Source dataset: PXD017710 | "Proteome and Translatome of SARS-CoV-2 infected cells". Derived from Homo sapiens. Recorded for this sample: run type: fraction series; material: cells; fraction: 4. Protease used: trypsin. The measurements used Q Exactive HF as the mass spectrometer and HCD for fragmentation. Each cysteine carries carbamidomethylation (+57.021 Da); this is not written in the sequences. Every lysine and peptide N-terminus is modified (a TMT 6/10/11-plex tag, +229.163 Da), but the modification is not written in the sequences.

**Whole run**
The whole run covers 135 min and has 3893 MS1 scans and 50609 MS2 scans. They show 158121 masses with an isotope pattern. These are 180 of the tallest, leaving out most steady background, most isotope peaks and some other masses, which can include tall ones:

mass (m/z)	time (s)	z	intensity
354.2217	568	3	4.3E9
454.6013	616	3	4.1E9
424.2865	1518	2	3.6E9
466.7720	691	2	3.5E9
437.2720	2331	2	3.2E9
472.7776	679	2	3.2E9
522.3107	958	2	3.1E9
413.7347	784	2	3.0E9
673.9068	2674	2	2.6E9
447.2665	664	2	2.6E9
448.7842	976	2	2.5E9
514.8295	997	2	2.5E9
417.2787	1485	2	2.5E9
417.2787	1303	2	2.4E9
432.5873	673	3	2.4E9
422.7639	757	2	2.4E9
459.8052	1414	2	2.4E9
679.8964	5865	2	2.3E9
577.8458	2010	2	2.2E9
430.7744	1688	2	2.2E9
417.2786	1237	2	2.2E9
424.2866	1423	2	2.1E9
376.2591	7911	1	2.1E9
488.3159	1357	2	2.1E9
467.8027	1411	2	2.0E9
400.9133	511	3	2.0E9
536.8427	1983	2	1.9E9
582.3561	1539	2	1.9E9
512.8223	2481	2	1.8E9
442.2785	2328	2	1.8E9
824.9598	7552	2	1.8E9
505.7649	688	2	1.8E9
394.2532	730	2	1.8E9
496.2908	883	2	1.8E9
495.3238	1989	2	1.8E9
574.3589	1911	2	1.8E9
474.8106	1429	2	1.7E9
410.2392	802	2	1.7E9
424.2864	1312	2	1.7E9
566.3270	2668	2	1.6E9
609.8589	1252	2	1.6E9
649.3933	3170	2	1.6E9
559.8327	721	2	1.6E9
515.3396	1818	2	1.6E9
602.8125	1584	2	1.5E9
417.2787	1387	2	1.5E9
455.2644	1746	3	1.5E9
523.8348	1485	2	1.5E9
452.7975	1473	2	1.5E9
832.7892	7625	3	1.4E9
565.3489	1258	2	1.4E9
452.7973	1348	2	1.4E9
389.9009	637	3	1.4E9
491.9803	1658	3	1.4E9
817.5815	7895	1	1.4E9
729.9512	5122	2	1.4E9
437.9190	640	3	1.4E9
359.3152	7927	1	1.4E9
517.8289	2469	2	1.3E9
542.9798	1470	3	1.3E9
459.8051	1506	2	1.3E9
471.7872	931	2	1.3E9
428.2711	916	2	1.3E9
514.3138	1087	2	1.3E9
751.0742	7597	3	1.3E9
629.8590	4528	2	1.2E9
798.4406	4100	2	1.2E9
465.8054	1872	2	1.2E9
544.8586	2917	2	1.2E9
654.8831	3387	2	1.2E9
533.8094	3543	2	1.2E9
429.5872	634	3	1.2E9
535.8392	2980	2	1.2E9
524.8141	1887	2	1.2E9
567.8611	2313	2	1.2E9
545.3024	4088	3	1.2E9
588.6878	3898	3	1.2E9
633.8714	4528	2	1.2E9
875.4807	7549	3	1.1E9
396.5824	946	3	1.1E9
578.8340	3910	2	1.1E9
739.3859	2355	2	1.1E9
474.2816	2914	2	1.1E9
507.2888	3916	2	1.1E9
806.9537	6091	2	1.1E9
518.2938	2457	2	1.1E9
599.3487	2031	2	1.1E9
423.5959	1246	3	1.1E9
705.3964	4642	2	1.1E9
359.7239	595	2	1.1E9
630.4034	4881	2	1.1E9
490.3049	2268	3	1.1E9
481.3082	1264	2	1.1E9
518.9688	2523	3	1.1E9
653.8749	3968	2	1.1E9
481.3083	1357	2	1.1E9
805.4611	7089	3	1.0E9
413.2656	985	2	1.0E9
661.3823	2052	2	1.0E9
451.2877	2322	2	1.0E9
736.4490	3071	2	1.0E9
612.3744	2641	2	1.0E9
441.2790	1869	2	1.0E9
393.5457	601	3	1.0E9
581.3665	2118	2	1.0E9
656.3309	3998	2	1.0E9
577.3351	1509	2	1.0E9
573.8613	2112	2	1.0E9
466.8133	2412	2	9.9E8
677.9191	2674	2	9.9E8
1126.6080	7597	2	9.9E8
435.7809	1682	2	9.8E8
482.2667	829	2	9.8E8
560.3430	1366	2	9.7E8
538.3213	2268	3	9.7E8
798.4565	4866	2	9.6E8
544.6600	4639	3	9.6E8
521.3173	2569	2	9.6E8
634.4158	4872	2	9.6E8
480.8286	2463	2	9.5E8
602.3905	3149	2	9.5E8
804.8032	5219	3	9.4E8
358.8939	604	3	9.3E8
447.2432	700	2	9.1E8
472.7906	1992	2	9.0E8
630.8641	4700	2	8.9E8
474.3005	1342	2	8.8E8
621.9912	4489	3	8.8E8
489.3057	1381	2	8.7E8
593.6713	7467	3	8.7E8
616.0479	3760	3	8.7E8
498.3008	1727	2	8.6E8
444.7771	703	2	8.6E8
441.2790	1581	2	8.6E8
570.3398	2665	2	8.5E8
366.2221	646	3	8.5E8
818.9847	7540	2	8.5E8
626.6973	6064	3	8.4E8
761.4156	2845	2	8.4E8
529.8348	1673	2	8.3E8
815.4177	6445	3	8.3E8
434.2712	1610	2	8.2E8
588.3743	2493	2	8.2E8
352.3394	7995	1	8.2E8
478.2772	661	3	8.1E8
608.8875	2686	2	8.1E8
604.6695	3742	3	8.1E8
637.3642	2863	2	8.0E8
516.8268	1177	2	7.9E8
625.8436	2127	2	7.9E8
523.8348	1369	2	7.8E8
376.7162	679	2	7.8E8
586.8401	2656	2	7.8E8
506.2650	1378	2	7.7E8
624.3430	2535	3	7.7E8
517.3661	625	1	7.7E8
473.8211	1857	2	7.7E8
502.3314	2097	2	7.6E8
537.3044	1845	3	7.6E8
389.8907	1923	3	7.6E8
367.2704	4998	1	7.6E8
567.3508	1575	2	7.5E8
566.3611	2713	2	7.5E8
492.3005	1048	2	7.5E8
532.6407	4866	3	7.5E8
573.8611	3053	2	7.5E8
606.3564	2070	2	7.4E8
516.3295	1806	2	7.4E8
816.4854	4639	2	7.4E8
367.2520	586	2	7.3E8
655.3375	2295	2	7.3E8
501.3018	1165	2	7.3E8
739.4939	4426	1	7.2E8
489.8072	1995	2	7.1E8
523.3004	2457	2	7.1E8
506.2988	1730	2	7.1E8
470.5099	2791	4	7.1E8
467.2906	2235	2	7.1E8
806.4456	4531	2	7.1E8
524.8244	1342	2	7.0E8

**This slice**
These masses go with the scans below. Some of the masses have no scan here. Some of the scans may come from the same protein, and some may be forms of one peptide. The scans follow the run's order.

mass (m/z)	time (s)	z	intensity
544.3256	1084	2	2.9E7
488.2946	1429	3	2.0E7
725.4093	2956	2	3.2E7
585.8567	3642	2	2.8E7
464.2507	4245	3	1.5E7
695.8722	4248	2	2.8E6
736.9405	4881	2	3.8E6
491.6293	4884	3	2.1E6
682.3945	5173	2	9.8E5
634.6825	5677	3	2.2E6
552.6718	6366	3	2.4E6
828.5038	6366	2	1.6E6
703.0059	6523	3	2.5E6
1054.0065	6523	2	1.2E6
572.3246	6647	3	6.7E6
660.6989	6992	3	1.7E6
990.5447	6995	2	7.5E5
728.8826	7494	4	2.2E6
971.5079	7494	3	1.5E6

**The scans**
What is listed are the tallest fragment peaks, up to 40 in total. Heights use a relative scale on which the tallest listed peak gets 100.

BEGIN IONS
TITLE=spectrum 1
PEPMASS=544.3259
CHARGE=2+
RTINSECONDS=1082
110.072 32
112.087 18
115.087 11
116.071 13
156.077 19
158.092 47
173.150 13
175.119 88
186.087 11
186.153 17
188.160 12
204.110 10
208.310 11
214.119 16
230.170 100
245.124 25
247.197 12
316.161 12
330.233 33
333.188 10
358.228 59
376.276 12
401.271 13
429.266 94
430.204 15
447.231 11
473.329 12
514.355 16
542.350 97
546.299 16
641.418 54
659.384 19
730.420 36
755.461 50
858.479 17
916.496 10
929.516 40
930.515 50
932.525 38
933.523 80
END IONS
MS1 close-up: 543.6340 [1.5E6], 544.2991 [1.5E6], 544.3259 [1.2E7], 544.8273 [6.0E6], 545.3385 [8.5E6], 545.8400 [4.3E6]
Possible peptides: {"QAIVNASR": "firm, 99%"}
Protein: Copine-3 (CPNE3, O75131)
Matched peaks:
  175.119 y1+
  333.188 y3+
  447.231 y4+
  546.299 y5+
  659.384 y6+
  730.420 y7+
  358.228 b1+
  429.266 b2+
  542.350 b3+
  641.418 b4+
  755.461 b5+
  158.092 y1-NH3+
  245.124 y2-NH3+
  316.161 y3-NH3+
  430.204 y4-NH3+
  330.233 a1+
  401.271 a2+
  514.355 a3+
  186.087 int(NA)
  214.119 int(VN)
  112.087 imm. R-NH3
  230.170 cleaved tag

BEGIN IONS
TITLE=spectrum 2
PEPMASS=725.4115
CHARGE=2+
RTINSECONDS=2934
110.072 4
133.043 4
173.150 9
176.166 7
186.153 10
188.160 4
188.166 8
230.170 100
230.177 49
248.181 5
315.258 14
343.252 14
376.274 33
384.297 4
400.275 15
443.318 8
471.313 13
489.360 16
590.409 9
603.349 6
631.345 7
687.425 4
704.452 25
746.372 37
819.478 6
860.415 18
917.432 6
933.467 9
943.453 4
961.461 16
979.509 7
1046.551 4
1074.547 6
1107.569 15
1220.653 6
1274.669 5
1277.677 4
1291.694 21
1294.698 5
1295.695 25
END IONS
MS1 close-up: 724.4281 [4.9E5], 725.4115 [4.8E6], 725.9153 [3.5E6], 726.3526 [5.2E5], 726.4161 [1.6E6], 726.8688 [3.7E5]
Possible peptides: none found

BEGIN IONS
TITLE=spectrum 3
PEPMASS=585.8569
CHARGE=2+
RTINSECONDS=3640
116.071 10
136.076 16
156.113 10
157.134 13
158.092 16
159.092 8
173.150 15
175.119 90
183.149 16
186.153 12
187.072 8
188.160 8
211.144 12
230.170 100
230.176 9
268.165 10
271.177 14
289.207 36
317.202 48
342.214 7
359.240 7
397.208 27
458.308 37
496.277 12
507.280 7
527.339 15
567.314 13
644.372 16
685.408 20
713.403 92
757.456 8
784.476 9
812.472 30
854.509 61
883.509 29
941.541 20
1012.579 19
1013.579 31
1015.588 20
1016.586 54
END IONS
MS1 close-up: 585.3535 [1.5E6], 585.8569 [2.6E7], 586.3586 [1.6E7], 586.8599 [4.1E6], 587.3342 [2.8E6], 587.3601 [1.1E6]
Possible peptides: {"SPLGEVAIR": "firm, 99%"}
Protein: Copine-3 (CPNE3, O75131)
Matched peaks:
  175.119 y1+
  359.240 y3+
  458.308 y4+
  644.372 y6+
  757.456 y7+
  854.509 y8+
  317.202 b1+
  527.339 b3+
  713.403 b5+
  812.472 b6+
  883.509 b7+
  158.092 y1-NH3+
  271.177 y2-NH3+
  342.214 y3-NH3+
  289.207 a1+
  685.408 a5+
  784.476 a6+
  183.149 int(PL-CO)
  187.072 int(GE)
  211.144 int(PL)
  268.165 int(PLG)
  397.208 int(PLGE)
  496.277 int(PLGEV)
  567.314 int(PLGEVA)
  230.170 cleaved tag

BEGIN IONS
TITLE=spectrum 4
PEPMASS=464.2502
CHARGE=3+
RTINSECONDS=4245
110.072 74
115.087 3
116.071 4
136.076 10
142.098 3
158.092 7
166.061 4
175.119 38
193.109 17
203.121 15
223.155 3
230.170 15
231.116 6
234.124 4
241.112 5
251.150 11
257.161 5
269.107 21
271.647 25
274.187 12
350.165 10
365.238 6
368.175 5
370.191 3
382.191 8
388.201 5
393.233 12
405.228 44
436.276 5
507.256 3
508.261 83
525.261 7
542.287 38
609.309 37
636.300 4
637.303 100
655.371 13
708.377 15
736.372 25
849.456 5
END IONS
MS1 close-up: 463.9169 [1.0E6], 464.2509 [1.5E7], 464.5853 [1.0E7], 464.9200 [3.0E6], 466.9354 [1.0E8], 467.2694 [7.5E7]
Possible peptides: {"YDEVLHMVR": "firm, 99%"}
Protein: Coatomer subunit alpha (COPA, P53621)
Matched peaks:
  175.119 y1+
  274.187 y2+
  405.228 y3+
  542.287 y4+
  271.647 y4++
  655.371 y5+
  393.233 b1+
  508.261 b2+
  637.303 b3+
  736.372 b4+
  849.456 b5+
  158.092 y1-NH3+
  257.161 y2-NH3+
  388.201 y3-NH3+
  525.261 y4-NH3+
  365.238 a1+
  609.309 a3+
  708.377 a4+
  203.121 int(MV-CO)
  223.155 int(LH-CO)
  231.116 int(MV)
  241.112 int(HM-CO)
  251.150 int(LH)
  269.107 int(HM)
  368.175 int(HMV)
  382.191 int(LHM)
  110.072 imm. H
  136.076 imm. Y
  230.170 cleaved tag

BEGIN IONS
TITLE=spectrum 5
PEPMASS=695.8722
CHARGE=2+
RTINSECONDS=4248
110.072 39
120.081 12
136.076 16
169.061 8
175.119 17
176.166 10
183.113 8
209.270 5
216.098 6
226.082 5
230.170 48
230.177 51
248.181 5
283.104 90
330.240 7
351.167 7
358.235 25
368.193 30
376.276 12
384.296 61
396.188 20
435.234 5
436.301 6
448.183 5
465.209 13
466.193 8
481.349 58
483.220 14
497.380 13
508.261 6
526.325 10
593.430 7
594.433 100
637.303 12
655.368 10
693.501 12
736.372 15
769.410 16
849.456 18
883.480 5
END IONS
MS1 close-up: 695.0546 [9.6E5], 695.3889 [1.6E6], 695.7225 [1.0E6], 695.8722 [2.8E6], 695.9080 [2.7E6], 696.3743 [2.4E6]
Same neutral mass as scan 4, in a different charge state and at about the same time. The peaks in common include that scan's b2+, b3+, b4+, b5+, y1+ and y5+.
Possible peptides: {"YDEVLHMVR": "firm, 99%"}
Protein: Coatomer subunit alpha (COPA, P53621)
Matched peaks:
  175.119 y1+
  655.368 y5+
  883.480 y7+
  508.261 b2+
  637.303 b3+
  736.372 b4+
  849.456 b5+
  110.072 imm. H
  136.076 imm. Y
  230.170 cleaved tag

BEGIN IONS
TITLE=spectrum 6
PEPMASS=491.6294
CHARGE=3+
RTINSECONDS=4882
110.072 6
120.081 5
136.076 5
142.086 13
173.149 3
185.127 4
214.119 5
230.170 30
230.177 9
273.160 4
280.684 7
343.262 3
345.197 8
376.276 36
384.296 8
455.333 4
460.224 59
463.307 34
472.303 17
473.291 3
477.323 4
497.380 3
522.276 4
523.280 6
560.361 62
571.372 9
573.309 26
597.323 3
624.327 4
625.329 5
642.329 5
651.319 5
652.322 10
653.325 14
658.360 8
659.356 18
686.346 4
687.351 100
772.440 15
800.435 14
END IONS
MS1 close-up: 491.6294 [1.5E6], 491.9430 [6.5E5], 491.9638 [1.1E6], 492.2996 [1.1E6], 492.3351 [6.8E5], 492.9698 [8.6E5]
Possible peptides: {"DDINLLPSK": "firm, 99%"}
Protein: Targeting protein for Xklp2 (TPX2, Q9ULW0)
Matched peaks:
  376.276 y1+
  463.307 y2+
  560.361 y3+
  280.684 y3++
  345.197 b1+
  460.224 b2+
  573.309 b3+
  687.351 b4+
  800.435 b5+
  659.356 a4+
  772.440 a5+
  230.170 cleaved tag

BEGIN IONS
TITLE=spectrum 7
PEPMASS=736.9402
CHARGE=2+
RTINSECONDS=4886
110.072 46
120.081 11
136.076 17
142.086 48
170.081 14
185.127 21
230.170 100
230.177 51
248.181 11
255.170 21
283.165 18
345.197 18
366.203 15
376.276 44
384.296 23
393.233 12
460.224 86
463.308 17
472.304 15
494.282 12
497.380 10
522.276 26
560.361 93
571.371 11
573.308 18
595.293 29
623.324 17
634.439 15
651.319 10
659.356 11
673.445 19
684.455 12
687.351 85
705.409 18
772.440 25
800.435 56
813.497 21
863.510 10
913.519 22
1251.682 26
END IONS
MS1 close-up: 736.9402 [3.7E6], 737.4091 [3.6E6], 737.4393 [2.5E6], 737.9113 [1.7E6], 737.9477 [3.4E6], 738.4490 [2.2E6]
The same neutral mass as scan 6, at another charge and at about the same time. Shared peaks include that scan's b1+, b2+, b3+, b4+, b5+, y1+, y2+ and y3+.
Possible peptides: {"DDINLLPSK": "firm, 99%"}
Protein: Targeting protein for Xklp2 (TPX2, Q9ULW0)
Matched peaks:
  376.276 y1+
  463.308 y2+
  560.361 y3+
  673.445 y4+
  345.197 b1+
  460.224 b2+
  573.308 b3+
  687.351 b4+
  800.435 b5+
  913.519 b6+
  659.356 a4+
  772.440 a5+
  230.170 cleaved tag

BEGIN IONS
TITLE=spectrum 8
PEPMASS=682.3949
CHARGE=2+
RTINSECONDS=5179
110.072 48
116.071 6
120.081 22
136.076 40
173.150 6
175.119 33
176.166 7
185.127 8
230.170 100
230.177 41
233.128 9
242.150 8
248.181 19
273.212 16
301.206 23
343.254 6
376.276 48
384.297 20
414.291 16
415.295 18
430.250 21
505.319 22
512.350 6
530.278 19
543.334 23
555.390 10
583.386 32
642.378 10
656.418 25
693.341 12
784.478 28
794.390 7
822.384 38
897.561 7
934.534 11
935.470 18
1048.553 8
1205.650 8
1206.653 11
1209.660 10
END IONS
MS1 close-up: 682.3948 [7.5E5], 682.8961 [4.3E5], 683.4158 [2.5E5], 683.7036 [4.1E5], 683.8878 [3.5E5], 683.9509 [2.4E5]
Possible peptides: {"AELLQLYER": "firm, 99%"}
Protein: Telomerase-binding protein EST1A (SMG6, Q86US8)
Matched peaks:
  175.119 y1+
  934.534 y7+
  301.206 b1+
  430.250 b2+
  543.334 b3+
  656.418 b4+
  784.478 b5+
  897.561 b6+
  273.212 a1+
  136.076 imm. Y
  230.170 cleaved tag

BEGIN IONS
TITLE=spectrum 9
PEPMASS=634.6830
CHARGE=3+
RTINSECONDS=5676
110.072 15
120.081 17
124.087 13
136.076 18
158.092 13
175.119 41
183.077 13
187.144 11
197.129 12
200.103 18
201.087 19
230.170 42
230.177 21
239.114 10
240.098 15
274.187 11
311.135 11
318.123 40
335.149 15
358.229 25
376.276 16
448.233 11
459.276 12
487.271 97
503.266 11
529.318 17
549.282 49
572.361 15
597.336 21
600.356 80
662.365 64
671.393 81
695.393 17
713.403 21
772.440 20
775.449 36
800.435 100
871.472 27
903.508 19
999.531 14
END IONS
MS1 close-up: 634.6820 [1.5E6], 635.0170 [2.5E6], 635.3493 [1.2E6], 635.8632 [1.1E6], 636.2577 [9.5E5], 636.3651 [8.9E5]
Possible peptides: {"QEIAEAQQLITICR": "firm, 99%"}
Protein: Coatomer subunit alpha (COPA, P53621)
Matched peaks:
  175.119 y1+
  335.149 y2+
  448.233 y3+
  549.282 y4+
  662.365 y5+
  775.449 y6+
  903.508 y7+
  358.229 b1+
  487.271 b2+
  600.356 b3+
  671.393 b4+
  800.435 b5+
  871.472 b6+
  999.531 b7+
  158.092 y1-NH3+
  318.123 y2-NH3+
  459.276 a2+
  572.361 a3+
  772.440 a5+
  183.077 int(AE-H2O)
  200.103 int(AQ)
  201.087 int(AE)
  230.170 cleaved tag

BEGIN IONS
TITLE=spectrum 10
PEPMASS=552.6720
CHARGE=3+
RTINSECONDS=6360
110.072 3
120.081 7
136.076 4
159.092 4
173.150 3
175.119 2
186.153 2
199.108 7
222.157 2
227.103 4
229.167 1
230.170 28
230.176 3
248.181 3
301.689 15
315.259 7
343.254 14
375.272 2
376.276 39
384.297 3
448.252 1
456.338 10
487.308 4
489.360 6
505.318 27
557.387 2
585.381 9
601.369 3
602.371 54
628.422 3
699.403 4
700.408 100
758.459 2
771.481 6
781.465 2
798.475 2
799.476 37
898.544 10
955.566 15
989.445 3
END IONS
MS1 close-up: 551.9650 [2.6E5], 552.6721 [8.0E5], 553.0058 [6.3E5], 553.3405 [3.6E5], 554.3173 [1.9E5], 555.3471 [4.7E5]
Possible peptides: {"ILEDVVGVPEK": "firm, 99%"}
Protein: Targeting protein for Xklp2 (TPX2, Q9ULW0)
Matched peaks:
  376.276 y1+
  505.318 y2+
  602.371 y3+
  301.689 y3++
  758.459 y5+
  343.254 b1+
  456.338 b2+
  585.381 b3+
  700.408 b4+
  799.476 b5+
  898.544 b6+
  955.566 b7+
  487.308 y2-H2O+
  781.465 b5-H2O+
  315.259 a1+
  557.387 a3+
  771.481 a5+
  199.108 int(PE-CO)
  227.103 int(PE)
  230.170 cleaved tag

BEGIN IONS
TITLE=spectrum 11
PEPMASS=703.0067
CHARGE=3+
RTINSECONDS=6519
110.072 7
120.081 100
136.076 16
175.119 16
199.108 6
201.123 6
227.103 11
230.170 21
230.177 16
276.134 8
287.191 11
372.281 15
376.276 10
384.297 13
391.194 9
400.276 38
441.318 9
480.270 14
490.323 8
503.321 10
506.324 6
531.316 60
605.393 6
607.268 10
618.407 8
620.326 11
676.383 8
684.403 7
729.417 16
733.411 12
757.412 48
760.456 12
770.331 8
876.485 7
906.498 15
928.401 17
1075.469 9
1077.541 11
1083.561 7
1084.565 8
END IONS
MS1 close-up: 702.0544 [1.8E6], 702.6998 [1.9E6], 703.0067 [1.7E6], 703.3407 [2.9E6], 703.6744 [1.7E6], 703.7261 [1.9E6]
Possible peptides: {"GLMPEFQFGTYSESER": "firm, 99%"}
Protein: Lipid scramblase CLPTM1L (CLPTM1L, Q96KA5)
Matched peaks:
  175.119 y1+
  391.194 y3+
  607.268 y5+
  770.331 y6+
  928.401 y8+
  1075.469 y9+
  287.191 b1+
  400.276 b2+
  531.316 b3+
  757.412 b5+
  372.281 a2+
  503.321 a3+
  729.417 a5+
  199.108 int(PE-CO)
  227.103 int(PE)
  276.134 int(FQ)
  120.081 imm. F
  136.076 imm. Y
  230.170 cleaved tag

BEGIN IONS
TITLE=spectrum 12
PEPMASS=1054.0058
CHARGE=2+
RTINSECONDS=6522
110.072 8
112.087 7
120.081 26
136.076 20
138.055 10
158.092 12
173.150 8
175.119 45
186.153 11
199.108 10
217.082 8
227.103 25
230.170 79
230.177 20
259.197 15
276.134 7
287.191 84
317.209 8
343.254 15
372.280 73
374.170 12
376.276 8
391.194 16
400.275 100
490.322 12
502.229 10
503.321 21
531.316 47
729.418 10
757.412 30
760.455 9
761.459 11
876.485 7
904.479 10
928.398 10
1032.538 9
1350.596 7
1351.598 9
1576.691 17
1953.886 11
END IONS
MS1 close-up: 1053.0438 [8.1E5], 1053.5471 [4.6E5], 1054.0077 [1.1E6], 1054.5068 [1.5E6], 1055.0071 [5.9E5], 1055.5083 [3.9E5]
The same neutral mass as scan 11, at another charge and at about the same time. The peaks in common include scan 11's b1+, b2+, b3+, b5+, y1+, y3+ and y8+.
Possible peptides: {"GLMPEFQFGTYSESER": "firm, 99%"}
Protein: Lipid scramblase CLPTM1L (CLPTM1L, Q96KA5)
Matched peaks:
  175.119 y1+
  391.194 y3+
  928.398 y8+
  1350.596 y11+
  1576.691 y13+
  287.191 b1+
  400.275 b2+
  531.316 b3+
  757.412 b5+
  904.479 b6+
  1032.538 b7+
  158.092 y1-NH3+
  374.170 y3-NH3+
  502.229 y4-H2O+
  259.197 a1+
  372.280 a2+
  503.321 a3+
  729.418 a5+
  876.485 a6+
  199.108 int(PE-CO)
  217.082 int(SE)
  227.103 int(PE)
  276.134 int(FQ)
  112.087 imm. R-NH3
  120.081 imm. F
  136.076 imm. Y
  230.170 cleaved tag
  1351.598 y11+ 13C

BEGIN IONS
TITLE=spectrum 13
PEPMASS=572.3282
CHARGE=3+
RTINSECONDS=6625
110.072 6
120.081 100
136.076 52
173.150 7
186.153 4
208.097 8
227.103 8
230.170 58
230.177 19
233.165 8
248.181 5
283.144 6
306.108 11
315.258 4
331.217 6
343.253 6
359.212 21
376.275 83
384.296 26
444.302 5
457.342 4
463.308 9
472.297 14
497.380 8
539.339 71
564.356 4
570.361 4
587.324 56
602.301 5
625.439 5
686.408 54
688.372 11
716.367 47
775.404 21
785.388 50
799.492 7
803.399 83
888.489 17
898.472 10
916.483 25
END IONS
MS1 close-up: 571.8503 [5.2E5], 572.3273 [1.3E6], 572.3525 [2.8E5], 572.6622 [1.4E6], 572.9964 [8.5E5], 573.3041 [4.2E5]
Possible peptides: {"EIDESLIFYK": "firm, 99%"}
Protein: Mesothelin (MSLN, Q13421)
Matched peaks:
  376.275 y1+
  539.339 y2+
  686.408 y3+
  799.492 y4+
  359.212 b1+
  472.297 b2+
  587.324 b3+
  716.367 b4+
  803.399 b5+
  916.483 b6+
  785.388 b5-H2O+
  898.472 b6-H2O+
  331.217 a1+
  444.302 a2+
  688.372 a4+
  775.404 a5+
  888.489 a6+
  120.081 imm. F
  136.076 imm. Y
  230.170 cleaved tag

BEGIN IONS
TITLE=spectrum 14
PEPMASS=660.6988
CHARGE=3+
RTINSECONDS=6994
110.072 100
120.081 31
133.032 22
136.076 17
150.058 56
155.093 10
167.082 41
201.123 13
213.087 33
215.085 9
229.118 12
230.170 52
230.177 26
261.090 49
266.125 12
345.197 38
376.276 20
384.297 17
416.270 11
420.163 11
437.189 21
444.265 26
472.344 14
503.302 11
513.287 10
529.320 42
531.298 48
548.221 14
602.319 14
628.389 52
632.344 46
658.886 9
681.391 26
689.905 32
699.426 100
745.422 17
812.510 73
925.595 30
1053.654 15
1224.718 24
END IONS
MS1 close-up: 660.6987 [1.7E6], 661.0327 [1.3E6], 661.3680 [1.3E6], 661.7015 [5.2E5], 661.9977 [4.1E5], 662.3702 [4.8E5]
Possible peptides: {"LGEVALLQGNHQIVEM": "firm, 99%"}
Protein: Coatomer subunit alpha (COPA, P53621)
Matched peaks:
  150.058 y1+
  529.320 b3+
  628.389 b4+
  699.426 b5+
  812.510 b6+
  925.595 b7+
  1053.654 b8+
  1224.718 b10+
  681.391 b11++
  745.422 b12++
  261.090 y2-H2O+
  201.123 int(EV-CO)
  229.118 int(EV)
  266.125 int(HQ)
  437.189 int(QGNH)
  110.072 imm. H
  230.170 cleaved tag

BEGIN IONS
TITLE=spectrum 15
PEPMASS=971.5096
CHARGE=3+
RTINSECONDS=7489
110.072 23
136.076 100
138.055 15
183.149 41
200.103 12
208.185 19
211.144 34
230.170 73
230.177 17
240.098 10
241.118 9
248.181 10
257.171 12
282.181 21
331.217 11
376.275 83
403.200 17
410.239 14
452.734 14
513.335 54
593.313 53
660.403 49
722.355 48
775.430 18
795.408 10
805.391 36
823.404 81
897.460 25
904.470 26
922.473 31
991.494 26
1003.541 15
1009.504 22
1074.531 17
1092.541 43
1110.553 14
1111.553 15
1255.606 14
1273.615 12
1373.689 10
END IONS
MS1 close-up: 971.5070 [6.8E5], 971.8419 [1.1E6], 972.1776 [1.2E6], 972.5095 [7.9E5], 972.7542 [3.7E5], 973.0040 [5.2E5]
Possible peptides: {"TFDETVSTYVPLAQQVEDFHK": "firm, 99%"}
Protein: Targeting protein for Xklp2 (TPX2, Q9ULW0)
Matched peaks:
  376.275 y1+
  513.335 y2+
  257.171 y2++
  660.403 y3+
  775.430 y4+
  904.470 y5+
  1003.541 y6+
  331.217 b1+
  593.313 b3+
  722.355 b4+
  823.404 b5+
  922.473 b6+
  1009.504 b7+
  1110.553 b8+
  1273.615 b9+
  805.391 b5-H2O+
  991.494 b7-H2O+
  1092.541 b8-H2O+
  1255.606 b9-H2O+
  795.408 a5+
  183.149 int(PL-CO)
  200.103 int(AQ)
  211.144 int(PL)
  282.181 int(PLA)
  410.239 int(PLAQ)
  110.072 imm. H
  136.076 imm. Y
  230.170 cleaved tag
  1111.553 b8+ 13C

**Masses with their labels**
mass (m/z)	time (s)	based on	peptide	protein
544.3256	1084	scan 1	QAIVNASR	CPNE3
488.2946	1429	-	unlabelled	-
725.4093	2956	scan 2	unlabelled	-
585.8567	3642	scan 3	SPLGEVAIR	CPNE3
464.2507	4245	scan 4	YDEVLHMVR	COPA
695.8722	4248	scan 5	YDEVLHMVR	COPA
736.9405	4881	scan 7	DDINLLPSK	TPX2
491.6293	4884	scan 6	DDINLLPSK	TPX2
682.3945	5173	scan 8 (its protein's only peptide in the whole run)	AELLQLYER	SMG6 (rests on one peptide)
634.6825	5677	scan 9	QEIAEAQQLITICR	COPA
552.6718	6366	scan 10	ILEDVVGVPEK	TPX2
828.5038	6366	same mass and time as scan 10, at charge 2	ILEDVVGVPEK	TPX2
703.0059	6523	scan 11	GLMPEFQFGTYSESER	CLPTM1L
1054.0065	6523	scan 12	GLMPEFQFGTYSESER	CLPTM1L
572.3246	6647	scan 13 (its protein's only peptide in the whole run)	EIDESLIFYK	MSLN (rests on one peptide)
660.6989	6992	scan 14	LGEVALLQGNHQIVEM	COPA
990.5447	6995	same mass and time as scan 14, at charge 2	LGEVALLQGNHQIVEM	COPA
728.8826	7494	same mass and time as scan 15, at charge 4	TFDETVSTYVPLAQQVEDFHK	TPX2
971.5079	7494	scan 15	TFDETVSTYVPLAQQVEDFHK	TPX2

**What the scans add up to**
- Scans 1 and 3: 2 peptides of Copine-3 (CPNE3, O75131). These scans cover residues 439-446 and 476-484 of its 537 residues.
- Scans 4, 5, 9 and 14: 3 peptides of Coatomer subunit alpha (COPA, P53621). These scans cover residues 608-616, 677-692 and 1045-1058 of its 1224 residues.
- Scans 6, 7, 10 and 15: 3 peptides of Targeting protein for Xklp2 (TPX2, Q9ULW0). These scans cover residues 316-336, 349-357 and 466-476 of its 747 residues.